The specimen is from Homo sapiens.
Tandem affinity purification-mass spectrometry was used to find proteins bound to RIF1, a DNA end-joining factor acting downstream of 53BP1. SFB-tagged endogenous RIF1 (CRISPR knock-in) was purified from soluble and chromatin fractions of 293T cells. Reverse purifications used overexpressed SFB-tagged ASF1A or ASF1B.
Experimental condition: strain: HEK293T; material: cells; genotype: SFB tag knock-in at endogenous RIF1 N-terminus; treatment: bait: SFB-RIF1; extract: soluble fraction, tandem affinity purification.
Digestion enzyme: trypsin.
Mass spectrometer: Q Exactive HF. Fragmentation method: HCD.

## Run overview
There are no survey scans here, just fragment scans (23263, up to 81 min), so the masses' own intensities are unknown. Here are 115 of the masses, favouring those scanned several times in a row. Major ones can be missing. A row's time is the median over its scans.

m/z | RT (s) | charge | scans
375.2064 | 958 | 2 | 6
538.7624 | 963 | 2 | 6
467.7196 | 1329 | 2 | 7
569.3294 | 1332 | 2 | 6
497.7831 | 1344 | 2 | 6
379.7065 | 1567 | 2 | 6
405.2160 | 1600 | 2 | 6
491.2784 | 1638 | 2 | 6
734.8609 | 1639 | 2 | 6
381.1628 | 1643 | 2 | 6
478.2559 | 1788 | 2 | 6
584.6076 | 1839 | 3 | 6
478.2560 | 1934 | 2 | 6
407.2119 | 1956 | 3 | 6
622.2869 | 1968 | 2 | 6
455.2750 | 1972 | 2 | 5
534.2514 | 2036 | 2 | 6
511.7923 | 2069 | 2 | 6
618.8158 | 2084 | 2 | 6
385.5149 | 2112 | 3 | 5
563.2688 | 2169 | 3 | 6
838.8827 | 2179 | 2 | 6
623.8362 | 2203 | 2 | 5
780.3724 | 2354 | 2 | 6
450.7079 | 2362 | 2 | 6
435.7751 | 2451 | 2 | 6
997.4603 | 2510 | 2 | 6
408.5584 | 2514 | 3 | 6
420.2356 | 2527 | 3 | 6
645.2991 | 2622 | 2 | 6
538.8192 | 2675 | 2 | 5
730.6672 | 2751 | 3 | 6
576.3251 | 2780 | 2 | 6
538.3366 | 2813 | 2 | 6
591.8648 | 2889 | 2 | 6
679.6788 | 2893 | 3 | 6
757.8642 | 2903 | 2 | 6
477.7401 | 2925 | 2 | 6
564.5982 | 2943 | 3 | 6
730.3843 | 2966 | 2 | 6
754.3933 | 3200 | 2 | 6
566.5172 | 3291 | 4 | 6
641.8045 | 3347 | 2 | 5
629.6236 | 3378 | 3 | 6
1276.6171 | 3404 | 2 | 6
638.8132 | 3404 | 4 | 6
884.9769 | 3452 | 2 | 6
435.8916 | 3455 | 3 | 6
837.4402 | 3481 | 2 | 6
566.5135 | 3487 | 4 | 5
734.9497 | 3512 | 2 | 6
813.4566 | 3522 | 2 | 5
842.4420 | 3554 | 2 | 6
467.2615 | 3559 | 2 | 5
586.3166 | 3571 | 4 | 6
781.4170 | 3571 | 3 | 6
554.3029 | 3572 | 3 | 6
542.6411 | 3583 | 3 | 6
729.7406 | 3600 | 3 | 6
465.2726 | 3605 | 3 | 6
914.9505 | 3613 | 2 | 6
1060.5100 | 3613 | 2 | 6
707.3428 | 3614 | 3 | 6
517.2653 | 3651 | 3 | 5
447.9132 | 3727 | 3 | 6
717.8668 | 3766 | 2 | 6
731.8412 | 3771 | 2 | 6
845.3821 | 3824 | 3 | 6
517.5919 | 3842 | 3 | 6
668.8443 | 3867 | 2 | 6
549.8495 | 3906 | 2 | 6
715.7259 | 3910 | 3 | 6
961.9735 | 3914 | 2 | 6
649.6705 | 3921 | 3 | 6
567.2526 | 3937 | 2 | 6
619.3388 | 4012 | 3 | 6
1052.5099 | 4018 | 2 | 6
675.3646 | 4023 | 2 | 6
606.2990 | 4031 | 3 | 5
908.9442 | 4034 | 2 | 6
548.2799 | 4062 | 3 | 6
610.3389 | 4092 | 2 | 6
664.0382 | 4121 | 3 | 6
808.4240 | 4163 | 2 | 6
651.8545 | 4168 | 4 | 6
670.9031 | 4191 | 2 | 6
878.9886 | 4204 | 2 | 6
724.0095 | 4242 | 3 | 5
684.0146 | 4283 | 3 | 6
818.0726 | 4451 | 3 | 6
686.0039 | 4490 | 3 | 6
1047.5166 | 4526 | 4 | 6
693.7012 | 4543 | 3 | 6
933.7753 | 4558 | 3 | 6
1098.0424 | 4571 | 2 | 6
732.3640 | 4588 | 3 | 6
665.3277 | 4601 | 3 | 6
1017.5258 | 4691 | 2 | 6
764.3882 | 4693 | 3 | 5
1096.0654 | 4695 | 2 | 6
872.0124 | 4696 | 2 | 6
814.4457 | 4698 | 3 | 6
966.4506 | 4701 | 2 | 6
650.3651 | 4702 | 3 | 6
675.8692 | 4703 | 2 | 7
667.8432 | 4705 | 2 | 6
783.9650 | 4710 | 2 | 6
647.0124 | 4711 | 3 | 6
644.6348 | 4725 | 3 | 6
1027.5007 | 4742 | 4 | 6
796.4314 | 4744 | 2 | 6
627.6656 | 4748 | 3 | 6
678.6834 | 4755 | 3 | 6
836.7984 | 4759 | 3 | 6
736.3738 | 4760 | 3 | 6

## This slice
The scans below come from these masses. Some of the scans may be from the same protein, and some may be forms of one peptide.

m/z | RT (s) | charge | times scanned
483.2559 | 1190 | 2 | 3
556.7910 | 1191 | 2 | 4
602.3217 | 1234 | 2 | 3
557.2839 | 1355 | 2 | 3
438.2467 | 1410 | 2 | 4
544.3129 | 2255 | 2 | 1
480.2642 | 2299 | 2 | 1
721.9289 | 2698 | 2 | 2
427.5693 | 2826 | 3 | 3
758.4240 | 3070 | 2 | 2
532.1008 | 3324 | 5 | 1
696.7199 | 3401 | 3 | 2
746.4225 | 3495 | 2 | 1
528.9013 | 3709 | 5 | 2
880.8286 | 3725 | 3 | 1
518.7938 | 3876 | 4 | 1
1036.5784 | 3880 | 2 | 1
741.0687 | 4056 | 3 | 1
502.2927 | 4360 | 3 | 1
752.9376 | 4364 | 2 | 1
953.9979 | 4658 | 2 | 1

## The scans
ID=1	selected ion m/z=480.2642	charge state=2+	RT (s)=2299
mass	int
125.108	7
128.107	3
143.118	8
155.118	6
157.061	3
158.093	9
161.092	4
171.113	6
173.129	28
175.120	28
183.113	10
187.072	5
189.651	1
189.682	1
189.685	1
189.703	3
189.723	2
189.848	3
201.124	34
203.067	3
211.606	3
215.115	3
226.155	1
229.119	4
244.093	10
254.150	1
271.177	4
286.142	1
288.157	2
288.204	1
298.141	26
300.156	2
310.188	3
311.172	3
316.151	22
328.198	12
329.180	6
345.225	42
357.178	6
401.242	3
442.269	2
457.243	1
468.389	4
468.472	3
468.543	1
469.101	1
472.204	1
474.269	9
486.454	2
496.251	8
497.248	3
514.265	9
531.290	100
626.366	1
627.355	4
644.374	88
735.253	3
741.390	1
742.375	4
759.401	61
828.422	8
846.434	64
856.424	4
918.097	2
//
Match: LSDIGEGIR
Probability correct: 0.99
Could also be: nothing close
Protein: Lipoamide acyltransferase component of branched-chain alpha-keto acid dehydrogenase complex, mitochondrial (DBT, P11182)
Assigned peaks:
- 175.12: y(1)
- 288.20: y(2)
- 345.23: y(3)
- 474.27: y(4)
- 531.29: y(5)
- 644.37: y(6)
- 759.40: y(7)
- 846.43: y(8)
- 201.12: b(2)
- 316.15: b(3)
- 158.09: y(1)-NH3
- 271.18: y(2)-NH3
- 328.20: y(3)-NH3
- 457.24: y(4)-NH3
- 514.27: y(5)-NH3
- 626.37: y(6)-H2O
- 741.39: y(7)-H2O
- 742.38: y(7)-NH3
- 828.42: y(8)-H2O
- 183.11: b(2)-H2O
- 298.14: b(3)-H2O
- 173.13: a(2)
- 288.16: a(3)
- 143.12: internal-IG-CO
- 171.11: internal-IG
- 187.07: internal-GE
- 203.07: internal-SD
- 229.12: internal-DI
- 244.09: internal-GEG
- 286.14: internal-DIG
- 300.16: internal-IGE
- 357.18: internal-IGEG

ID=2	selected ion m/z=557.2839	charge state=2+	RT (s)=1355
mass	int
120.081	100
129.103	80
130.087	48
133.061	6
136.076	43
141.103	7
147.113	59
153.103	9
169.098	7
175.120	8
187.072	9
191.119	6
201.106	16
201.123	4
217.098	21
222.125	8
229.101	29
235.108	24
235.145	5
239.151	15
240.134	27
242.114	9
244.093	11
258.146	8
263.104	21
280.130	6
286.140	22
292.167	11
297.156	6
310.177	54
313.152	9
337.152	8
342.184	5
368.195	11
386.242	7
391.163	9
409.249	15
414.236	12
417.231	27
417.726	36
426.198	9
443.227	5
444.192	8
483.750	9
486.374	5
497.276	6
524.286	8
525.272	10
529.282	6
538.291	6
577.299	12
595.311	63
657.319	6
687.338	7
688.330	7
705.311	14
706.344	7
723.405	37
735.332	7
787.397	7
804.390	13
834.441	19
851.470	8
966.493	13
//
Match: FN(deam)QKGEVYK
Probability correct: 0.99
Could also be: nothing close
Protein: Lipoamide acyltransferase component of branched-chain alpha-keto acid dehydrogenase complex, mitochondrial (DBT, P11182)
Assigned peaks:
- 147.11: y(1)
- 310.18: y(2)
- 409.25: y(3)
- 538.29: y(4)
- 595.31: y(5)
- 723.41: y(6)
- 851.47: y(7)
- 966.49: y(8)
- 483.75: y(8)(2+)
- 263.10: b(2)
- 391.16: b(3)
- 804.39: b(7)
- 129.10: y(1)-H2O
- 130.09: y(1)-NH3
- 292.17: y(2)-H2O
- 577.30: y(5)-H2O
- 834.44: y(7)-NH3
- 417.23: y(7)-H2O(2+)
- 417.73: y(7)-NH3(2+)
- 280.13: b(5)-NH3(2+)
- 235.11: a(2)
- 187.07: internal-GE
- 244.09: internal-N(deam)Q
- 286.14: internal-GEV
- 414.24: internal-KGEV
- 443.23: internal-QKGE
- 120.08: imm F
- 136.08: imm Y

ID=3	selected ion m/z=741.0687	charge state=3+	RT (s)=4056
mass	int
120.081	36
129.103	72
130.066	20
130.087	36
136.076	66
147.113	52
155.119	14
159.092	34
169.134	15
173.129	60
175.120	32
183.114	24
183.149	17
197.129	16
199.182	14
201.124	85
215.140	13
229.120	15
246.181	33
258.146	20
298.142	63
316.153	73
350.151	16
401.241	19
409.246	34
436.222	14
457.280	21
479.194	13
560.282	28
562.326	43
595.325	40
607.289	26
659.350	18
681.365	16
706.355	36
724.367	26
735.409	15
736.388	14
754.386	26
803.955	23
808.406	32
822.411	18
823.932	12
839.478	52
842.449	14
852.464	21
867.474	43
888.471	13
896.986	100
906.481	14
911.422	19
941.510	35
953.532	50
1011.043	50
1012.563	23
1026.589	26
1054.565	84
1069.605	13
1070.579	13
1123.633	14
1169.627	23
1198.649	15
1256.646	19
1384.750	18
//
Match: LSDIGEGIREVTVKEWYVK
Probability correct: 0.99
Could also be: nothing close
Protein: Lipoamide acyltransferase component of branched-chain alpha-keto acid dehydrogenase complex, mitochondrial (DBT, P11182)
Assigned peaks:
- 147.11: y(1)
- 246.18: y(2)
- 409.25: y(3)
- 595.33: y(4)
- 724.37: y(5)
- 852.46: y(6)
- 803.96: y(13)(2+)
- 896.99: y(15)(2+)
- 953.53: y(16)(2+)
- 1011.04: y(17)(2+)
- 1054.57: y(18)(2+)
- 201.12: b(2)
- 316.15: b(3)
- 941.51: b(9)
- 1169.63: b(11)
- 129.10: y(1)-H2O
- 130.09: y(1)-NH3
- 706.36: y(5)-H2O
- 888.47: y(15)-NH3(2+)
- 183.11: b(2)-H2O
- 298.14: b(3)-H2O
- 173.13: a(2)
- 229.12: internal-DI
- 258.15: internal-KE
- 350.15: internal-WY
- 479.19: internal-EWY
- 607.29: internal-KEWY
- 136.08: imm Y
- 159.09: imm W

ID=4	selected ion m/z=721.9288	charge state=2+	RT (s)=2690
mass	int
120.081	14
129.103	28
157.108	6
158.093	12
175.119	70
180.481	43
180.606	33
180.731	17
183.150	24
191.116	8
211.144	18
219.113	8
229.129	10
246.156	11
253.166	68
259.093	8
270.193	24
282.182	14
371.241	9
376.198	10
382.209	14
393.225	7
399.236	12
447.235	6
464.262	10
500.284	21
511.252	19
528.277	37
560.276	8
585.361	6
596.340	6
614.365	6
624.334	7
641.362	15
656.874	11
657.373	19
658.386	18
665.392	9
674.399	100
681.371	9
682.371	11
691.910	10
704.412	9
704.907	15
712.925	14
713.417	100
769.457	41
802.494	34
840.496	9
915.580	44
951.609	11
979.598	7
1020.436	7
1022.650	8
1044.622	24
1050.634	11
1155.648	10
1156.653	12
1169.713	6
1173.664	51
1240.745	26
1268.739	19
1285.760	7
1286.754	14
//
Match: LREELKPIAFAR
Probability correct: 0.99
Could also be: nothing close
Protein: Lipoamide acyltransferase component of branched-chain alpha-keto acid dehydrogenase complex, mitochondrial (DBT, P11182)
Assigned peaks:
- 175.12: y(1)
- 246.16: y(2)
- 393.23: y(3)
- 464.26: y(4)
- 674.40: y(6)
- 802.49: y(7)
- 915.58: y(8)
- 1044.62: y(9)
- 1173.66: y(10)
- 665.39: y(11)(2+)
- 270.19: b(2)
- 399.24: b(3)
- 528.28: b(4)
- 641.36: b(5)
- 769.46: b(6)
- 979.60: b(8)
- 1050.63: b(9)
- 1268.74: b(11)
- 157.11: y(1)-H2O
- 158.09: y(1)-NH3
- 229.13: y(2)-NH3
- 376.20: y(3)-NH3
- 447.24: y(4)-NH3
- 657.37: y(6)-NH3
- 1155.65: y(10)-H2O
- 656.87: y(11)-NH3(2+)
- 253.17: b(2)-NH3
- 382.21: b(3)-NH3
- 511.25: b(4)-NH3
- 624.33: b(5)-NH3
- 371.24: a(3)
- 500.28: a(4)
- 1240.75: a(11)
- 712.93: precursor-H2O(2+)
- 713.42: precursor-NH3(2+)
- 183.15: internal-PI-CO
- 191.12: internal-AF-CO
- 211.14: internal-PI
- 219.11: internal-AF
- 259.09: internal-EE
- 282.18: internal-PIA
- 120.08: imm F
- 1156.65: y(10)-H2O 13C

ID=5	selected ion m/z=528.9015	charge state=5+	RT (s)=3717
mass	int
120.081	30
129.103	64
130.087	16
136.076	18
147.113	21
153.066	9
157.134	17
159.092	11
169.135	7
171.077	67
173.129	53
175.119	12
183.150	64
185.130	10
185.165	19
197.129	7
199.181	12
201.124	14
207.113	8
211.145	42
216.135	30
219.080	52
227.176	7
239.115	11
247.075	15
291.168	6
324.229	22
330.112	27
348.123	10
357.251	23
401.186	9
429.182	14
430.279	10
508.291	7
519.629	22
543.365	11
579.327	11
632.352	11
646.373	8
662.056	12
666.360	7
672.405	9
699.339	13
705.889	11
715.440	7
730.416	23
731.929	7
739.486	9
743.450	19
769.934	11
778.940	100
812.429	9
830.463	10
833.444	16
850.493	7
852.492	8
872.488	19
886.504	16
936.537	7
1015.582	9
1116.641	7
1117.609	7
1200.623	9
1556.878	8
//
Match: DMTVPILVSKPPVFTGKDKTEPIK
Probability correct: 0.99
Could also be: nothing close
Protein: Lipoamide acyltransferase component of branched-chain alpha-keto acid dehydrogenase complex, mitochondrial (DBT, P11182)
Assigned peaks:
- 147.11: y(1)
- 357.25: y(3)
- 715.44: y(6)
- 830.46: y(7)
- 1015.58: y(9)
- 508.29: y(9)(2+)
- 632.35: y(11)(2+)
- 730.42: y(13)(2+)
- 1556.88: y(14)
- 778.94: y(14)(2+)
- 519.63: y(14)(3+)
- 886.50: y(16)(2+)
- 662.06: y(18)(3+)
- 247.08: b(2)
- 348.12: b(3)
- 129.10: y(1)-H2O
- 130.09: y(1)-NH3
- 769.93: y(14)-H2O(2+)
- 330.11: b(3)-H2O
- 429.18: b(4)-H2O
- 833.44: b(16)-NH3(2+)
- 219.08: a(2)
- 169.14: internal-VP-CO
- 173.13: internal-TV-CO
- 183.15: internal-PI-CO
- 197.13: internal-VP
- 199.18: internal-IL-CO
- 201.12: internal-TV
- 211.15: internal-PI
- 216.14: internal-SK
- 227.18: internal-IL
- 324.23: internal-PIL
- 120.08: imm F

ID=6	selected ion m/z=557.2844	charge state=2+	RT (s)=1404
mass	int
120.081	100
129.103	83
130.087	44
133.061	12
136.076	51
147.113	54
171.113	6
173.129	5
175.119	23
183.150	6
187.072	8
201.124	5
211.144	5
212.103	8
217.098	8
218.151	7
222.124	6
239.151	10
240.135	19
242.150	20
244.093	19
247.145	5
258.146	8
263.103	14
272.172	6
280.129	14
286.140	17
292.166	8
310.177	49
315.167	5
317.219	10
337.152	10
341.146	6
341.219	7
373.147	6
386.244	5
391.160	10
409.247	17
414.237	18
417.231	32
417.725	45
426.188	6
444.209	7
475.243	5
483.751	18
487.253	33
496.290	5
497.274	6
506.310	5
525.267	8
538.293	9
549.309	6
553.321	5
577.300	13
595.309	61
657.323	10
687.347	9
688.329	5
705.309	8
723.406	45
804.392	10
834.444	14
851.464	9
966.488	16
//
Same precursor as scan 2. Shared peaks include scan 2's y(2), y(3), y(4), y(5), y(6), y(7), y(8) and y(8)(2+).
Match: FN(deam)QKGEVYK
Probability correct: 0.99
Could also be: nothing close
Protein: Lipoamide acyltransferase component of branched-chain alpha-keto acid dehydrogenase complex, mitochondrial (DBT, P11182)
Assigned peaks:
- 147.11: y(1)
- 310.18: y(2)
- 409.25: y(3)
- 538.29: y(4)
- 595.31: y(5)
- 723.41: y(6)
- 851.46: y(7)
- 966.49: y(8)
- 483.75: y(8)(2+)
- 263.10: b(2)
- 391.16: b(3)
- 804.39: b(7)
- 129.10: y(1)-H2O
- 130.09: y(1)-NH3
- 292.17: y(2)-H2O
- 577.30: y(5)-H2O
- 834.44: y(7)-NH3
- 417.23: y(7)-H2O(2+)
- 417.73: y(7)-NH3(2+)
- 475.24: y(8)-NH3(2+)
- 373.15: b(3)-H2O
- 280.13: b(5)-NH3(2+)
- 187.07: internal-GE
- 244.09: internal-N(deam)Q
- 286.14: internal-GEV
- 315.17: internal-KGE
- 414.24: internal-KGEV
- 120.08: imm F
- 136.08: imm Y

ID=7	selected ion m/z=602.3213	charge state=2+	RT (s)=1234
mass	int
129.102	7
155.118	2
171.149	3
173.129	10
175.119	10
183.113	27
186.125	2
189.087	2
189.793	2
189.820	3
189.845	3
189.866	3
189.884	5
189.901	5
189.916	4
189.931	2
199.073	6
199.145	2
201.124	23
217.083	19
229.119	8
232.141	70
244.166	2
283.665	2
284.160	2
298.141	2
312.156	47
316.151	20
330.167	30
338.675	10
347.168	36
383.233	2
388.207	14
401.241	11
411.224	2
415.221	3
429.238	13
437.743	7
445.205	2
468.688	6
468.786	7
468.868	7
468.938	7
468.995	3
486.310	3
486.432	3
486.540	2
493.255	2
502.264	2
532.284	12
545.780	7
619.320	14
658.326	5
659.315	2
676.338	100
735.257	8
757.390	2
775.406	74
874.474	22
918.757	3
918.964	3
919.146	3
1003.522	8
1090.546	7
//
Match: LSEVVGSGKDGR
Probability correct: 0.99
Could also be: nothing close
Protein: Lipoamide acyltransferase component of branched-chain alpha-keto acid dehydrogenase complex, mitochondrial (DBT, P11182)
Assigned peaks:
- 175.12: y(1)
- 232.14: y(2)
- 347.17: y(3)
- 532.28: y(5)
- 619.32: y(6)
- 676.34: y(7)
- 338.68: y(7)(2+)
- 775.41: y(8)
- 388.21: y(8)(2+)
- 874.47: y(9)
- 437.74: y(9)(2+)
- 1003.52: y(10)
- 502.26: y(10)(2+)
- 1090.55: y(11)
- 545.78: y(11)(2+)
- 201.12: b(2)
- 330.17: b(3)
- 429.24: b(4)
- 658.33: y(7)-H2O
- 659.32: y(7)-NH3
- 757.39: y(8)-H2O
- 493.26: y(10)-H2O(2+)
- 183.11: b(2)-H2O
- 312.16: b(3)-H2O
- 411.22: b(4)-H2O
- 173.13: a(2)
- 401.24: a(4)
- 171.15: internal-VV-CO
- 186.13: internal-GK
- 189.09: internal-SE-CO
- 199.07: internal-SE-H2O
- 199.15: internal-VV
- 217.08: internal-SE
- 229.12: internal-EV
- 298.14: internal-SEV-H2O
- 316.15: internal-SEV
- 415.22: internal-SEVV

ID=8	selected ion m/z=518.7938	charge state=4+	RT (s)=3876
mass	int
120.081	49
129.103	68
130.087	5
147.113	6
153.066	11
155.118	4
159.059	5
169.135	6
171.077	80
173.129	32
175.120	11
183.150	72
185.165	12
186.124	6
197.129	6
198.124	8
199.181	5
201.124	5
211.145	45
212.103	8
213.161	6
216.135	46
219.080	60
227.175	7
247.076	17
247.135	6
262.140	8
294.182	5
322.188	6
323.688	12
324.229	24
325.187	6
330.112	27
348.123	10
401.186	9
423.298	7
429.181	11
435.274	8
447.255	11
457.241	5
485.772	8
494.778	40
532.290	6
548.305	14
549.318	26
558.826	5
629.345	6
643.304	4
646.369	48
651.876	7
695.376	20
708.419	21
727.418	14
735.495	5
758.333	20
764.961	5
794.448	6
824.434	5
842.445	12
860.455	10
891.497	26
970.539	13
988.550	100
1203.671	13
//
Relative to scan 5, this peptide measures about 568.33 Da lighter. Recurring here: scan 5's b(2), b(3) and y(1). Moved by the same mass, divided by the ion's charge: scan 5's y(7) to 262.14 (y(2) here), y(9) to 447.26 (y(4) here), y(14) to 988.55 (y(9) here), y(14)(2+) to 494.78 (y(9)(2+) here).
Match: DMTVPILVSKPPVFTGKDK
Probability correct: 0.99
Could also be: nothing close
Protein: Lipoamide acyltransferase component of branched-chain alpha-keto acid dehydrogenase complex, mitochondrial (DBT, P11182)
Assigned peaks:
- 147.11: y(1)
- 262.14: y(2)
- 447.26: y(4)
- 548.31: y(5)
- 695.38: y(6)
- 794.45: y(7)
- 891.50: y(8)
- 988.55: y(9)
- 494.78: y(9)(2+)
- 558.83: y(10)(2+)
- 1203.67: y(11)
- 651.88: y(12)(2+)
- 708.42: y(13)(2+)
- 764.96: y(14)(2+)
- 247.08: b(2)
- 348.12: b(3)
- 129.10: y(1)-H2O
- 130.09: y(1)-NH3
- 970.54: y(9)-H2O
- 485.77: y(9)-H2O(2+)
- 330.11: b(3)-H2O
- 429.18: b(4)-H2O
- 219.08: a(2)
- 169.14: internal-VP-CO
- 173.13: internal-TV-CO
- 183.15: internal-PI-CO
- 185.17: internal-LV-CO
- 186.12: internal-GK
- 197.13: internal-VP
- 198.12: internal-SK-H2O
- 199.18: internal-IL-CO
- 201.12: internal-TV
- 211.15: internal-PI
- 213.16: internal-LV
- 216.14: internal-SK
- 227.18: internal-IL
- 294.18: internal-PPV
- 324.23: internal-PIL
- 423.30: internal-VPIL
- 120.08: imm F

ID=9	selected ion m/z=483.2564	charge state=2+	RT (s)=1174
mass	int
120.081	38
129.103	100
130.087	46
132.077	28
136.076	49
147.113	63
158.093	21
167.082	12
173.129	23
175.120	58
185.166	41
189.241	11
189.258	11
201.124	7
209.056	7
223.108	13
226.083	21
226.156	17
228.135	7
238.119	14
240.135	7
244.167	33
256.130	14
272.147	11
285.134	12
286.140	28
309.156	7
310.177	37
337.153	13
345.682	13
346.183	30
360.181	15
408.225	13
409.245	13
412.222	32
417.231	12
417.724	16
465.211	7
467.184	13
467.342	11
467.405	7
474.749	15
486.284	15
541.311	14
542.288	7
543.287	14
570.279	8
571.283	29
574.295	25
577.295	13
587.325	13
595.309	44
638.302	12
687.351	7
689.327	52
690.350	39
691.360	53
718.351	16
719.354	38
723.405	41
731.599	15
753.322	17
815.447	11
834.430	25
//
Compared with scan 2, this peptide measures about 148.06 Da lighter. The peaks in common include scan 2's y(1), y(2), y(3), y(5) and y(6).
Match: NQKGEVYK
Probability correct: 0.99
Could also be: nothing close
Protein: Lipoamide acyltransferase component of branched-chain alpha-keto acid dehydrogenase complex, mitochondrial (DBT, P11182)
Assigned peaks:
- 147.11: y(1)
- 310.18: y(2)
- 409.25: y(3)
- 595.31: y(5)
- 723.41: y(6)
- 129.10: y(1)-H2O
- 130.09: y(1)-NH3
- 577.30: y(5)-H2O
- 834.43: y(7)-NH3
- 417.23: y(7)-H2O(2+)
- 417.72: y(7)-NH3(2+)
- 226.08: b(2)-NH3
- 474.75: precursor-NH3(2+)
- 286.14: internal-GEV
- 136.08: imm Y

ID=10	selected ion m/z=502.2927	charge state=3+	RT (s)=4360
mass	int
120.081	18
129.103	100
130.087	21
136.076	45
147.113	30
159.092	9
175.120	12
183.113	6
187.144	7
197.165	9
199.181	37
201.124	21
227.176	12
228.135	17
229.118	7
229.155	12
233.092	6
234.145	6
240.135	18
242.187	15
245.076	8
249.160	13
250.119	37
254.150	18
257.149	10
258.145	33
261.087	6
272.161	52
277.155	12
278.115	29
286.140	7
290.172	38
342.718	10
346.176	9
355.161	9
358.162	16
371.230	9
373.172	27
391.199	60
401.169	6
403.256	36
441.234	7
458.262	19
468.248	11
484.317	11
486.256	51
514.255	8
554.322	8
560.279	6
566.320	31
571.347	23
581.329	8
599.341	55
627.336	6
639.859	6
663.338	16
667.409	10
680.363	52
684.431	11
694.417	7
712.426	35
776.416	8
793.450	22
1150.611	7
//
Match: ILKEDILNYLE(me)K
Probability correct: 0.90
Could also be: nothing close
Protein: Lipoamide acyltransferase component of branched-chain alpha-keto acid dehydrogenase complex, mitochondrial (DBT, P11182)
Assigned peaks:
- 147.11: y(1)
- 290.17: y(2)
- 403.26: y(3)
- 566.32: y(4)
- 680.36: y(5)
- 793.45: y(6)
- 1150.61: y(9)
- 639.86: y(10)(2+)
- 227.18: b(2)
- 484.32: b(4)
- 599.34: b(5)
- 712.43: b(6)
- 129.10: y(1)-H2O
- 130.09: y(1)-NH3
- 272.16: y(2)-H2O
- 663.34: y(5)-NH3
- 776.42: y(6)-NH3
- 234.15: b(4)-NH3(2+)
- 581.33: b(5)-H2O
- 694.42: b(6)-H2O
- 199.18: a(2)
- 571.35: a(5)
- 684.43: a(6)
- 201.12: internal-DI-CO
- 228.14: internal-LN
- 229.12: internal-DI
- 229.16: internal-LE(me)-CO
- 240.14: internal-KE-H2O
- 242.19: internal-LK
- 245.08: internal-ED
- 249.16: internal-YL-CO
- 250.12: internal-NY-CO
- 257.15: internal-LE(me)
- 258.15: internal-KE
- 277.16: internal-YL
- 278.12: internal-NY
- 355.16: internal-KED-H2O
- 358.16: internal-EDI
- 371.23: internal-LKE
- 373.17: internal-KED
- 391.20: internal-LNY
- 486.26: internal-LKED
- 136.08: imm Y

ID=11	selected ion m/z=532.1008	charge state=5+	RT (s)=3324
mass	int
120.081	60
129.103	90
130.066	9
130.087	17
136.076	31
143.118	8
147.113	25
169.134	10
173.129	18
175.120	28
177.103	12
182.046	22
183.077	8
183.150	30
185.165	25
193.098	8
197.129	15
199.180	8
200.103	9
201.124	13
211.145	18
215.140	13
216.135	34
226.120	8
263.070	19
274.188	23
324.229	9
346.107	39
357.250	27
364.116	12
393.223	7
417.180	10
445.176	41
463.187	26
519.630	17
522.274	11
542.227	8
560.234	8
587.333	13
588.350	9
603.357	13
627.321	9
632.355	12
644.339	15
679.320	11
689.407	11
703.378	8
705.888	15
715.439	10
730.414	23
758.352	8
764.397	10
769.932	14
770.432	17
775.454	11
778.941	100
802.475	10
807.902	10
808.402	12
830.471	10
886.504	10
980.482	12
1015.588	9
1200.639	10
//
Compared with scan 5, the neutral mass is about 16.00 Da heavier. Shared peaks include that scan's y(6), y(7), y(9), y(11)(2+), y(13)(2+), y(14)(2+), y(14)(3+) and y(16)(2+). Moved by the same mass: scan 5's b(2) to 263.07, b(3) to 364.12.
Match: DM(ox)TVPILVSKPPVFTGKDKTEPIK
Probability correct: 0.99
Could also be: nothing close
Protein: Lipoamide acyltransferase component of branched-chain alpha-keto acid dehydrogenase complex, mitochondrial (DBT, P11182)
Assigned peaks:
- 147.11: y(1)
- 357.25: y(3)
- 715.44: y(6)
- 830.47: y(7)
- 1015.59: y(9)
- 632.36: y(11)(2+)
- 730.41: y(13)(2+)
- 778.94: y(14)(2+)
- 519.63: y(14)(3+)
- 886.50: y(16)(2+)
- 263.07: b(2)
- 364.12: b(3)
- 463.19: b(4)
- 560.23: b(5)
- 129.10: y(1)-H2O
- 130.09: y(1)-NH3
- 769.93: y(14)-H2O(2+)
- 770.43: y(14)-NH3(2+)
- 346.11: b(3)-H2O
- 445.18: b(4)-H2O
- 542.23: b(5)-H2O
- 169.13: internal-VP-CO
- 173.13: internal-TV-CO
- 183.15: internal-PI-CO
- 197.13: internal-VP
- 201.12: internal-TV
- 211.15: internal-PI
- 216.14: internal-SK
- 324.23: internal-PIL
- 120.08: imm F

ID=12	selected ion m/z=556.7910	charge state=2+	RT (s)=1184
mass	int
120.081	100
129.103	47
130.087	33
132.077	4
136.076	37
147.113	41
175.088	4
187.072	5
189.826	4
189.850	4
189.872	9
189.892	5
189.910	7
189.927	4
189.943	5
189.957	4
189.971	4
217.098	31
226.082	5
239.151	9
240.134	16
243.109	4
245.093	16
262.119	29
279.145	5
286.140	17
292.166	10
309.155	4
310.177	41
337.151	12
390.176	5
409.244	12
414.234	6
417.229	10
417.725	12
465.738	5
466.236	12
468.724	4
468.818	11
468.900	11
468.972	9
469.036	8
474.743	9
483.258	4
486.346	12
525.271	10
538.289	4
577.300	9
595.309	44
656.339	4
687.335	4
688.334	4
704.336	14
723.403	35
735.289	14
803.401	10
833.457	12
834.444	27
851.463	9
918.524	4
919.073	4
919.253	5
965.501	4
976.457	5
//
Relative to scan 2, this peptide measures about 0.99 Da lighter. The peaks in common include that scan's y(1), y(2), y(3), y(4), y(5), y(6) and y(7). Moved by the same mass, divided by the ion's charge: scan 2's b(2) to 262.12, b(3) to 390.18, b(7) to 803.40, y(8) to 965.50, y(8)(2+) to 483.26.
Match: FNQKGEVYK
Probability correct: 0.99
Could also be: nothing close
Protein: Lipoamide acyltransferase component of branched-chain alpha-keto acid dehydrogenase complex, mitochondrial (DBT, P11182)
Assigned peaks:
- 147.11: y(1)
- 310.18: y(2)
- 409.24: y(3)
- 538.29: y(4)
- 595.31: y(5)
- 723.40: y(6)
- 851.46: y(7)
- 965.50: y(8)
- 483.26: y(8)(2+)
- 262.12: b(2)
- 390.18: b(3)
- 704.34: b(6)
- 803.40: b(7)
- 129.10: y(1)-H2O
- 130.09: y(1)-NH3
- 292.17: y(2)-H2O
- 577.30: y(5)-H2O
- 833.46: y(7)-H2O
- 834.44: y(7)-NH3
- 417.23: y(7)-H2O(2+)
- 417.73: y(7)-NH3(2+)
- 474.74: y(8)-NH3(2+)
- 245.09: b(2)-NH3
- 279.15: b(5)-H2O(2+)
- 187.07: internal-GE
- 243.11: internal-NQ
- 286.14: internal-GEV
- 414.23: internal-KGEV
- 120.08: imm F
- 136.08: imm Y

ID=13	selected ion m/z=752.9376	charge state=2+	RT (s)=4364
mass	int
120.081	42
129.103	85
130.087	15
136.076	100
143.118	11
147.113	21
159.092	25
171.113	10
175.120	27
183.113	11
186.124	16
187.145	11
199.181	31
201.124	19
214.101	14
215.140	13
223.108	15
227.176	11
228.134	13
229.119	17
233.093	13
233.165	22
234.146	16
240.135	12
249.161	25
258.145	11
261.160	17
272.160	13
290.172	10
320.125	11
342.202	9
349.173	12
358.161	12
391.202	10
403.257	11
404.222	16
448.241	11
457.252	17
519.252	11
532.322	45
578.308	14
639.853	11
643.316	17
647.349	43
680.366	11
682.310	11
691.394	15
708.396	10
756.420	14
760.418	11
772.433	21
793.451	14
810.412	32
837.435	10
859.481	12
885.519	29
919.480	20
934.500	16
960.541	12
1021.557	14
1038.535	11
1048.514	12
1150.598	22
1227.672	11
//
Same neutral mass as scan 10, in a different charge state and at about the same time. Shared peaks include scan 10's b(2), y(1), y(2), y(3), y(5), y(6), y(9) and y(10)(2+).
Match: ILKEDILNYLE(me)K
Probability correct: 0.90
Could also be: nothing close
Protein: Lipoamide acyltransferase component of branched-chain alpha-keto acid dehydrogenase complex, mitochondrial (DBT, P11182)
Assigned peaks:
- 147.11: y(1)
- 290.17: y(2)
- 403.26: y(3)
- 680.37: y(5)
- 793.45: y(6)
- 1021.56: y(8)
- 1150.60: y(9)
- 639.85: y(10)(2+)
- 227.18: b(2)
- 129.10: y(1)-H2O
- 130.09: y(1)-NH3
- 272.16: y(2)-H2O
- 199.18: a(2)
- 342.20: internal-DIL
- 358.16: internal-EDI
- 391.20: internal-LNY
- 136.08: imm Y

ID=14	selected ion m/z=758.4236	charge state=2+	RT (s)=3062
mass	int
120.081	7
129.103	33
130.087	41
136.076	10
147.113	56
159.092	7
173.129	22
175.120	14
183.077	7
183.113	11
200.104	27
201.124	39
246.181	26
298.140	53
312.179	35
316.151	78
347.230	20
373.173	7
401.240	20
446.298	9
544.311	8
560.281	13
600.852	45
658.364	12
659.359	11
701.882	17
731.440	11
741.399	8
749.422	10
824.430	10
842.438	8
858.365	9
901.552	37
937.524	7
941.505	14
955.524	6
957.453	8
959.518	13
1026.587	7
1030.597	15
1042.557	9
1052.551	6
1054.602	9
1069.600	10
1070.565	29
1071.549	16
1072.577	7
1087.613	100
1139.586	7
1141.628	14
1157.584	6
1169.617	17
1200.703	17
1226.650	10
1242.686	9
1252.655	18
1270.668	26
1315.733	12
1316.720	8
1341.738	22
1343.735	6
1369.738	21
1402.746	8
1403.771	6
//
Compared with scan 1, the neutral mass is about 556.32 Da heavier. Recurring here: that scan's b(2) and b(3). Moved by the same mass: that scan's y(1) to 731.44 (y(6) here), y(3) to 901.55 (y(8) here), y(4) to 1030.60 (y(9) here), y(5) to 1087.61 (y(10) here), y(6) to 1200.70 (y(11) here).
Match: LSDIGEGIREVTVK
Probability correct: 0.99
Could also be: nothing close
Protein: Lipoamide acyltransferase component of branched-chain alpha-keto acid dehydrogenase complex, mitochondrial (DBT, P11182)
Assigned peaks:
- 147.11: y(1)
- 246.18: y(2)
- 347.23: y(3)
- 446.30: y(4)
- 731.44: y(6)
- 901.55: y(8)
- 1030.60: y(9)
- 1087.61: y(10)
- 544.31: y(10)(2+)
- 1200.70: y(11)
- 600.85: y(11)(2+)
- 1315.73: y(12)
- 658.36: y(12)(2+)
- 1402.75: y(13)
- 701.88: y(13)(2+)
- 201.12: b(2)
- 316.15: b(3)
- 941.51: b(9)
- 1169.62: b(11)
- 1270.67: b(12)
- 1369.74: b(13)
- 129.10: y(1)-H2O
- 130.09: y(1)-NH3
- 1069.60: y(10)-H2O
- 183.11: b(2)-H2O
- 298.14: b(3)-H2O
- 1052.55: b(10)-H2O
- 1252.66: b(12)-H2O
- 173.13: a(2)
- 1141.63: a(11)
- 1341.74: a(13)
- 749.42: precursor-H2O(2+)
- 373.17: internal-SDIG

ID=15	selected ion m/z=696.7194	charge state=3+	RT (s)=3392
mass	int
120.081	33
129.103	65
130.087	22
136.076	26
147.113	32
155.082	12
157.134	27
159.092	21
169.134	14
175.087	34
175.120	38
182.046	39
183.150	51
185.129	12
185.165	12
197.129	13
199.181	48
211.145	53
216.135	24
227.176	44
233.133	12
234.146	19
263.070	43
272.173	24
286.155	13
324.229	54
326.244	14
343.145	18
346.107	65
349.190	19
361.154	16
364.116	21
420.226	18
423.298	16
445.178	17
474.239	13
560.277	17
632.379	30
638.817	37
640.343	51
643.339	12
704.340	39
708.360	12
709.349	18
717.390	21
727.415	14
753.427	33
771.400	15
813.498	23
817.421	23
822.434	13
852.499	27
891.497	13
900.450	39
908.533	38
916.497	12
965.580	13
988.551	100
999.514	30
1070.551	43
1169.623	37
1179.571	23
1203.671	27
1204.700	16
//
Relative to scan 8, the neutral mass is about 15.99 Da heavier. Shared peaks include scan 8's y(1), y(8), y(9) and y(11). Shifted by that mass: scan 8's b(2) to 263.07, b(3) to 364.12.
Match: DM(ox)TVPILVSKPPVFTGKDK
Probability correct: 0.90
Could also be: nothing close
Protein: Lipoamide acyltransferase component of branched-chain alpha-keto acid dehydrogenase complex, mitochondrial (DBT, P11182)
Assigned peaks:
- 147.11: y(1)
- 891.50: y(8)
- 988.55: y(9)
- 1203.67: y(11)
- 263.07: b(2)
- 364.12: b(3)
- 129.10: y(1)-H2O
- 130.09: y(1)-NH3
- 346.11: b(3)-H2O
- 445.18: b(4)-H2O
- 324.23: internal-PIL
- 326.24: internal-ILV
- 423.30: internal-VPIL
- 120.08: imm F

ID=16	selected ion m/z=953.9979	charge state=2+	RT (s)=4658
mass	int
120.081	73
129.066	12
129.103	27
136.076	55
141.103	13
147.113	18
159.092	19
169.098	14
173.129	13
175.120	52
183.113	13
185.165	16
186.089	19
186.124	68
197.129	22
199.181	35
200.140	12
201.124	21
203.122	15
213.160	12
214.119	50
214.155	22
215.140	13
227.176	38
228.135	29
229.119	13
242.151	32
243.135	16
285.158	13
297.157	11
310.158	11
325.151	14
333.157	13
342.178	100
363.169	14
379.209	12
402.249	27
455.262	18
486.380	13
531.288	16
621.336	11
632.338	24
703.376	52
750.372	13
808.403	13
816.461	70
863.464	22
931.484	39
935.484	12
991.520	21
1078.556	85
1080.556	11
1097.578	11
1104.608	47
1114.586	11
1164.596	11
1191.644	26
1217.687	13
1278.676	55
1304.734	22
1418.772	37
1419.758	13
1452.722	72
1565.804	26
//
Match: NVQIC[+71.0371]SIFDIATELNR
Probability correct: 0.90
Could also be: nothing close
Protein: Lipoamide acyltransferase component of branched-chain alpha-keto acid dehydrogenase complex, mitochondrial (DBT, P11182)
Assigned peaks:
- 175.12: y(1)
- 402.25: y(3)
- 531.29: y(4)
- 632.34: y(5)
- 703.38: y(6)
- 816.46: y(7)
- 931.48: y(8)
- 1078.56: y(9)
- 1191.64: y(10)
- 1278.68: y(11)
- 1452.72: y(12)
- 1565.80: y(13)
- 214.12: b(2)
- 342.18: b(3)
- 455.26: b(4)
- 325.15: b(3)-NH3
- 186.12: a(2)
- 173.13: internal-SI-CO
- 183.11: internal-SI-H2O
- 200.14: internal-VQ-CO
- 201.12: internal-SI
- 214.16: internal-QI-CO
- 215.14: internal-EL-CO
- 228.14: internal-VQ
- 229.12: internal-DI
- 242.15: internal-QI
- 243.14: internal-EL
- 120.08: imm F

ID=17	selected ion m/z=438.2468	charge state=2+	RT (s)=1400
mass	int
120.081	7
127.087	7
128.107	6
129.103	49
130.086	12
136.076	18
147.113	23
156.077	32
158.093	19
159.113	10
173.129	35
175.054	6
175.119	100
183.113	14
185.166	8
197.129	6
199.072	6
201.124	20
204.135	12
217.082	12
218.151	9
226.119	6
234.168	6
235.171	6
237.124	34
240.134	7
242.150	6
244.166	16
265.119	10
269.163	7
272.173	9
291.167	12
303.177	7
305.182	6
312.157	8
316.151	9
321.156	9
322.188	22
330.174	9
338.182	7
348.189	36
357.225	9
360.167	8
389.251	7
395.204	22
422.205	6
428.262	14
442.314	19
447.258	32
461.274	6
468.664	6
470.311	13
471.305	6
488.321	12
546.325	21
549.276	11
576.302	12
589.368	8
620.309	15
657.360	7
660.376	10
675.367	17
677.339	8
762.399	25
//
Relative to scan 7, the neutral mass is about 328.15 Da lighter. The peaks in common include that scan's b(2). Moved by the same mass: that scan's y(5) to 204.14 (y(2) here), y(6) to 291.17 (y(3) here), y(7) to 348.19 (y(4) here), y(8) to 447.26 (y(5) here), y(9) to 546.33 (y(6) here).
Match: LSEVVGSGK
Probability correct: 0.99
Could also be: nothing close
Protein: Lipoamide acyltransferase component of branched-chain alpha-keto acid dehydrogenase complex, mitochondrial (DBT, P11182)
Assigned peaks:
- 147.11: y(1)
- 204.14: y(2)
- 291.17: y(3)
- 348.19: y(4)
- 447.26: y(5)
- 546.33: y(6)
- 675.37: y(7)
- 762.40: y(8)
- 201.12: b(2)
- 129.10: y(1)-H2O
- 130.09: y(1)-NH3
- 330.17: y(4)-H2O
- 657.36: y(7)-H2O
- 183.11: b(2)-H2O
- 312.16: b(3)-H2O
- 173.13: a(2)
- 316.15: internal-SEV

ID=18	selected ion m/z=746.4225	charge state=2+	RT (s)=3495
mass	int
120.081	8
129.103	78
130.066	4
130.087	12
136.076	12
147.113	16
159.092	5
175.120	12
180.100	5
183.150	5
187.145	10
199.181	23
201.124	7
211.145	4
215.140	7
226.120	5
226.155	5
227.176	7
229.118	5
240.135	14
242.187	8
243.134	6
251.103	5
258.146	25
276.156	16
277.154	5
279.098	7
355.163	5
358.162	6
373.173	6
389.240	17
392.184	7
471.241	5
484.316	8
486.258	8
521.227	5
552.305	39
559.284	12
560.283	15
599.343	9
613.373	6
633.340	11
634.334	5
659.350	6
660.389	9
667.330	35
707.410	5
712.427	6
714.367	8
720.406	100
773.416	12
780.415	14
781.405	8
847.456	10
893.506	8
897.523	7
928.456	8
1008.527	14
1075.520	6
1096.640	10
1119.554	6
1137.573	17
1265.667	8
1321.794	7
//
Compared with scan 10, this peptide measures about 13.03 Da lighter. Recurring here: scan 10's b(2), b(4), b(5), b(6) and y(1). Shifted by that mass, divided by the ion's charge: scan 10's y(5) to 667.33, y(6) to 780.42, y(9) to 1137.57, y(10)(2+) to 633.34.
Match: ILKEDILN(deam)YLEK
Probability correct: 0.99
Could also be: nothing close
Protein: Lipoamide acyltransferase component of branched-chain alpha-keto acid dehydrogenase complex, mitochondrial (DBT, P11182)
Assigned peaks:
- 147.11: y(1)
- 276.16: y(2)
- 389.24: y(3)
- 552.31: y(4)
- 667.33: y(5)
- 780.42: y(6)
- 893.51: y(7)
- 1008.53: y(8)
- 1137.57: y(9)
- 1265.67: y(10)
- 633.34: y(10)(2+)
- 227.18: b(2)
- 484.32: b(4)
- 599.34: b(5)
- 712.43: b(6)
- 129.10: y(1)-H2O
- 130.09: y(1)-NH3
- 258.15: y(2)-H2O
- 1119.55: y(9)-H2O
- 560.28: y(9)-H2O(2+)
- 199.18: a(2)
- 201.12: internal-DI-CO
- 215.14: internal-LE-CO
- 229.12: internal-DI
- 242.19: internal-LK
- 243.13: internal-LE
- 251.10: internal-N(deam)Y-CO
- 277.15: internal-YL
- 279.10: internal-N(deam)Y
- 355.16: internal-KED-H2O
- 358.16: internal-EDI
- 373.17: internal-KED
- 392.18: internal-LN(deam)Y
- 486.26: internal-LKED
- 521.23: internal-N(deam)YLE
- 136.08: imm Y

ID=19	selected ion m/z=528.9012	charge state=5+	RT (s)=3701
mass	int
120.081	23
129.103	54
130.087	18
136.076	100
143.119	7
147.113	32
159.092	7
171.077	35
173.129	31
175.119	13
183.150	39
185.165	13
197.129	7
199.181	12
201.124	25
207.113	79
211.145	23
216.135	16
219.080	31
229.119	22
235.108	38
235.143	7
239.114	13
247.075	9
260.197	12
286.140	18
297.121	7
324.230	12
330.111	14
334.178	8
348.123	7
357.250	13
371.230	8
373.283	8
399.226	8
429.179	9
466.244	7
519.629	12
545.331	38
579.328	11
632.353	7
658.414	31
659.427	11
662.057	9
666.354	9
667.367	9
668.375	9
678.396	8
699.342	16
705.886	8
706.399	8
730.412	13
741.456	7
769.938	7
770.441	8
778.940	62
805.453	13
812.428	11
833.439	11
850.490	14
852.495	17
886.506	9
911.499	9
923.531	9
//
Same precursor as scan 5 and at about the same time. Shared peaks include that scan's y(1), y(3), y(11)(2+), y(13)(2+), y(14)(2+), y(14)(3+), y(16)(2+) and y(18)(3+).
Match: DMTVPILVSKPPVFTGKDKTEPIK
Probability correct: 0.90
Could also be: nothing close
Protein: Lipoamide acyltransferase component of branched-chain alpha-keto acid dehydrogenase complex, mitochondrial (DBT, P11182)
Assigned peaks:
- 147.11: y(1)
- 260.20: y(2)
- 357.25: y(3)
- 632.35: y(11)(2+)
- 730.41: y(13)(2+)
- 778.94: y(14)(2+)
- 519.63: y(14)(3+)
- 886.51: y(16)(2+)
- 662.06: y(18)(3+)
- 247.08: b(2)
- 348.12: b(3)
- 129.10: y(1)-H2O
- 130.09: y(1)-NH3
- 769.94: y(14)-H2O(2+)
- 330.11: b(3)-H2O
- 429.18: b(4)-H2O
- 219.08: a(2)
- 324.23: internal-PIL
- 120.08: imm F
- 770.44: y(14)-H2O(2+) 13C

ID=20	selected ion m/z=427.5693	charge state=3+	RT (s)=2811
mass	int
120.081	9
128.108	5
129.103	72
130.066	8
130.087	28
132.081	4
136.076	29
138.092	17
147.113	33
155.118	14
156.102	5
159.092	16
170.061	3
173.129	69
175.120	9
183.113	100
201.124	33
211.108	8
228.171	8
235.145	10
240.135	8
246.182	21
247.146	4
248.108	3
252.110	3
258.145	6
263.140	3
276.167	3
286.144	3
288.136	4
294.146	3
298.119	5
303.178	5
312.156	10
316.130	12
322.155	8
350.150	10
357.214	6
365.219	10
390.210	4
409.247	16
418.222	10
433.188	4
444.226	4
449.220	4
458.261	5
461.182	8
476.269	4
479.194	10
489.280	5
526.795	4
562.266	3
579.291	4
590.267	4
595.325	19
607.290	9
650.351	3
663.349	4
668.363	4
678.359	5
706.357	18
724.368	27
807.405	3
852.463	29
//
Relative to scan 3, the neutral mass is about 940.50 Da lighter. Recurring here: that scan's y(1), y(2), y(3), y(4), y(5) and y(6).
Match: EVTVKEWYVK
Probability correct: 0.99
Could also be: nothing close
Protein: Lipoamide acyltransferase component of branched-chain alpha-keto acid dehydrogenase complex, mitochondrial (DBT, P11182)
Assigned peaks:
- 147.11: y(1)
- 246.18: y(2)
- 409.25: y(3)
- 595.33: y(4)
- 724.37: y(5)
- 852.46: y(6)
- 476.27: y(7)(2+)
- 526.80: y(8)(2+)
- 129.10: y(1)-H2O
- 130.09: y(1)-NH3
- 228.17: y(2)-H2O
- 706.36: y(5)-H2O
- 418.22: y(6)-NH3(2+)
- 211.11: b(2)-H2O
- 312.16: b(3)-H2O
- 668.36: b(6)-H2O
- 201.12: a(2)
- 357.21: internal-VKE
- 444.23: internal-KEW
- 449.22: internal-WYV
- 458.26: internal-TVKE
- 461.18: internal-EWY-H2O
- 479.19: internal-EWY
- 607.29: internal-KEWY
- 136.08: imm Y
- 159.09: imm W

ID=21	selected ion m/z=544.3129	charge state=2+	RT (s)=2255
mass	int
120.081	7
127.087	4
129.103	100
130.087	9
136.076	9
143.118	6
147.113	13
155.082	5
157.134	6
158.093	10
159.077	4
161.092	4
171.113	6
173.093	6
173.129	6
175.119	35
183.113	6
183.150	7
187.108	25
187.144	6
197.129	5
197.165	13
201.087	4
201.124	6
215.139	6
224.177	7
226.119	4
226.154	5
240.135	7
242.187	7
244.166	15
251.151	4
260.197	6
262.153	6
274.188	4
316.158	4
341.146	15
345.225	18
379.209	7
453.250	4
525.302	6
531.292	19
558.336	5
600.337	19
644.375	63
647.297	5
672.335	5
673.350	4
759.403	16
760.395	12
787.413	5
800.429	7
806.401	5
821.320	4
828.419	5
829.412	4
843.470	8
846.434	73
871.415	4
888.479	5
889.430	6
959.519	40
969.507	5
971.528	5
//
Relative to scan 1, the neutral mass is about 128.10 Da heavier. Recurring here: scan 1's y(1), y(3), y(5), y(6), y(7) and y(8).
Match: KLSDIGEGIR
Probability correct: 0.99
Could also be: nothing close
Protein: Lipoamide acyltransferase component of branched-chain alpha-keto acid dehydrogenase complex, mitochondrial (DBT, P11182)
Assigned peaks:
- 175.12: y(1)
- 345.23: y(3)
- 531.29: y(5)
- 644.38: y(6)
- 759.40: y(7)
- 846.43: y(8)
- 959.52: y(9)
- 242.19: b(2)
- 158.09: y(1)-NH3
- 828.42: y(8)-H2O
- 829.41: y(8)-NH3
- 224.18: b(2)-H2O
- 143.12: internal-IG-CO
- 171.11: internal-IG
- 173.13: internal-LS-CO
- 183.11: internal-LS-H2O
- 201.12: internal-LS

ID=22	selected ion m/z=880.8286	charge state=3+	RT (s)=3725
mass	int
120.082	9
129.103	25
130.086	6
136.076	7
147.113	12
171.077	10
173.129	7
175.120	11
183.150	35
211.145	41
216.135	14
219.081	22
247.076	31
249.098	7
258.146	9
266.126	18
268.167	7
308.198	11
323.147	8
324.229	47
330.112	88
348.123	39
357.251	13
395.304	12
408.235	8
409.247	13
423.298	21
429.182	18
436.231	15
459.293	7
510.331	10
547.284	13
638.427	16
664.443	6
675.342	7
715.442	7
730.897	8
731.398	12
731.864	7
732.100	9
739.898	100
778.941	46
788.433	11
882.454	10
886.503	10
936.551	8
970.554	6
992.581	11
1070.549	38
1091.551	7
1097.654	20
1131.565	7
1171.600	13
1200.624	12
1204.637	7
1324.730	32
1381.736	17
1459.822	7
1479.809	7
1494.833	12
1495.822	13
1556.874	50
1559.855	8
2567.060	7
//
Same neutral mass as scan 19, at another charge and at about the same time. Shared peaks include scan 19's b(2), b(3), y(1), y(3), y(14)(2+) and y(16)(2+).
Match: DMTVPILVSKPPVFTGKDKTEPIK
Probability correct: 0.90
Could also be: nothing close
Protein: Lipoamide acyltransferase component of branched-chain alpha-keto acid dehydrogenase complex, mitochondrial (DBT, P11182)
Assigned peaks:
- 147.11: y(1)
- 357.25: y(3)
- 715.44: y(6)
- 1459.82: y(13)
- 1556.87: y(14)
- 778.94: y(14)(2+)
- 886.50: y(16)(2+)
- 992.58: y(18)(2+)
- 1097.65: y(20)(2+)
- 247.08: b(2)
- 348.12: b(3)
- 129.10: y(1)-H2O
- 130.09: y(1)-NH3
- 330.11: b(3)-H2O
- 429.18: b(4)-H2O
- 219.08: a(2)
- 324.23: internal-PIL
- 423.30: internal-VPIL
- 510.33: internal-PILVS
- 638.43: internal-PILVSK
- 120.08: imm F

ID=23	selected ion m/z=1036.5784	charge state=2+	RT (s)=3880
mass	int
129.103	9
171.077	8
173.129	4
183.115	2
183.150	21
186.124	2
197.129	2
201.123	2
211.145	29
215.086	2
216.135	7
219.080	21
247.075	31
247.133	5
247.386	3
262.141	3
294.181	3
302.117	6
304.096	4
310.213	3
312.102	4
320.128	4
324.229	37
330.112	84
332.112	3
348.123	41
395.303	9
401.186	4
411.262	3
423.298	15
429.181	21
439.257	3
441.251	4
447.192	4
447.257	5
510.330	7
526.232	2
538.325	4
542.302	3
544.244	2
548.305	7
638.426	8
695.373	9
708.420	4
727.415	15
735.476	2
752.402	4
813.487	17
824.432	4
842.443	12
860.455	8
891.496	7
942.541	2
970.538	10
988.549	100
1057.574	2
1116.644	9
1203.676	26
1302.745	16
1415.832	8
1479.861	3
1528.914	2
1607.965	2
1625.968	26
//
The same neutral mass as scan 8, in a different charge state and at about the same time. Shared peaks include scan 8's y(2), y(4), y(5), y(6), y(8), y(9), y(11) and y(13)(2+).
Match: DMTVPILVSKPPVFTGKDK
Probability correct: 0.99
Could also be: nothing close
Protein: Lipoamide acyltransferase component of branched-chain alpha-keto acid dehydrogenase complex, mitochondrial (DBT, P11182)
Assigned peaks:
- 262.14: y(2)
- 447.26: y(4)
- 548.31: y(5)
- 695.37: y(6)
- 891.50: y(8)
- 988.55: y(9)
- 1116.64: y(10)
- 1203.68: y(11)
- 1302.75: y(12)
- 1415.83: y(13)
- 708.42: y(13)(2+)
- 1528.91: y(14)
- 1625.97: y(15)
- 813.49: y(15)(2+)
- 247.08: b(2)
- 348.12: b(3)
- 447.19: b(4)
- 544.24: b(5)
- 129.10: y(1)-H2O
- 970.54: y(9)-H2O
- 1607.97: y(15)-H2O
- 330.11: b(3)-H2O
- 429.18: b(4)-H2O
- 526.23: b(5)-H2O
- 752.40: b(7)-H2O
- 219.08: a(2)
- 320.13: a(3)
- 173.13: internal-TV-CO
- 183.12: internal-TV-H2O
- 183.15: internal-PI-CO
- 186.12: internal-GK
- 197.13: internal-VP
- 201.12: internal-TV
- 211.15: internal-PI
- 216.14: internal-SK
- 294.18: internal-PPV
- 310.21: internal-VPI
- 324.23: internal-PIL
- 411.26: internal-TVPI
- 423.30: internal-VPIL
- 441.25: internal-PPVF
- 510.33: internal-PILVS
- 542.30: internal-PPVFT
- 638.43: internal-PILVSK

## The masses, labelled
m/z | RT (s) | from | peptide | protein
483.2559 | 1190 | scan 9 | NQKGEVYK | DBT
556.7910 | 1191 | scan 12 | FNQKGEVYK | DBT
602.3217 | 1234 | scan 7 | LSEVVGSGKDGR | DBT
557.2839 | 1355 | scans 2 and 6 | FN(deam)QKGEVYK | DBT
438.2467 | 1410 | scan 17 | LSEVVGSGK | DBT
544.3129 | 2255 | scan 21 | KLSDIGEGIR | DBT
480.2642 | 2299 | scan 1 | LSDIGEGIR | DBT
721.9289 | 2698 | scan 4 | LREELKPIAFAR | DBT
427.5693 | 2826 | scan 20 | EVTVKEWYVK | DBT
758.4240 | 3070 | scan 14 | LSDIGEGIREVTVK | DBT
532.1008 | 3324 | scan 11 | DM(ox)TVPILVSKPPVFTGKDKTEPIK | DBT
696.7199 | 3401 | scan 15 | DM(ox)TVPILVSKPPVFTGKDK | DBT
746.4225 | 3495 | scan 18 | ILKEDILN(deam)YLEK | DBT
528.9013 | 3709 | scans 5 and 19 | DMTVPILVSKPPVFTGKDKTEPIK | DBT
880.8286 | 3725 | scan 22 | DMTVPILVSKPPVFTGKDKTEPIK | DBT
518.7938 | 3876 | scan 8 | DMTVPILVSKPPVFTGKDK | DBT
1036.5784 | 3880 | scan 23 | DMTVPILVSKPPVFTGKDK | DBT
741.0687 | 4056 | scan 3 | LSDIGEGIREVTVKEWYVK | DBT
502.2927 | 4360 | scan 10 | ILKEDILNYLE(me)K | DBT
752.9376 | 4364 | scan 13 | ILKEDILNYLE(me)K | DBT
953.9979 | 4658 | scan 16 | NVQIC[+71.0371]SIFDIATELNR | DBT

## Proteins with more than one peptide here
- Scans 1, 2, 3, 4, 5, 6, 7, 8, 9, 10, 11, 12, 13, 14, 15, 16, 17, 18, 19, 20, 21, 22 and 23: 14 peptides of Lipoamide acyltransferase component of branched-chain alpha-keto acid dehydrogenase complex, mitochondrial (DBT, P11182). These scans cover residues 68-87, 188-211, 234-257, 290-301, 361-376 and 432-440 of its 482 residues.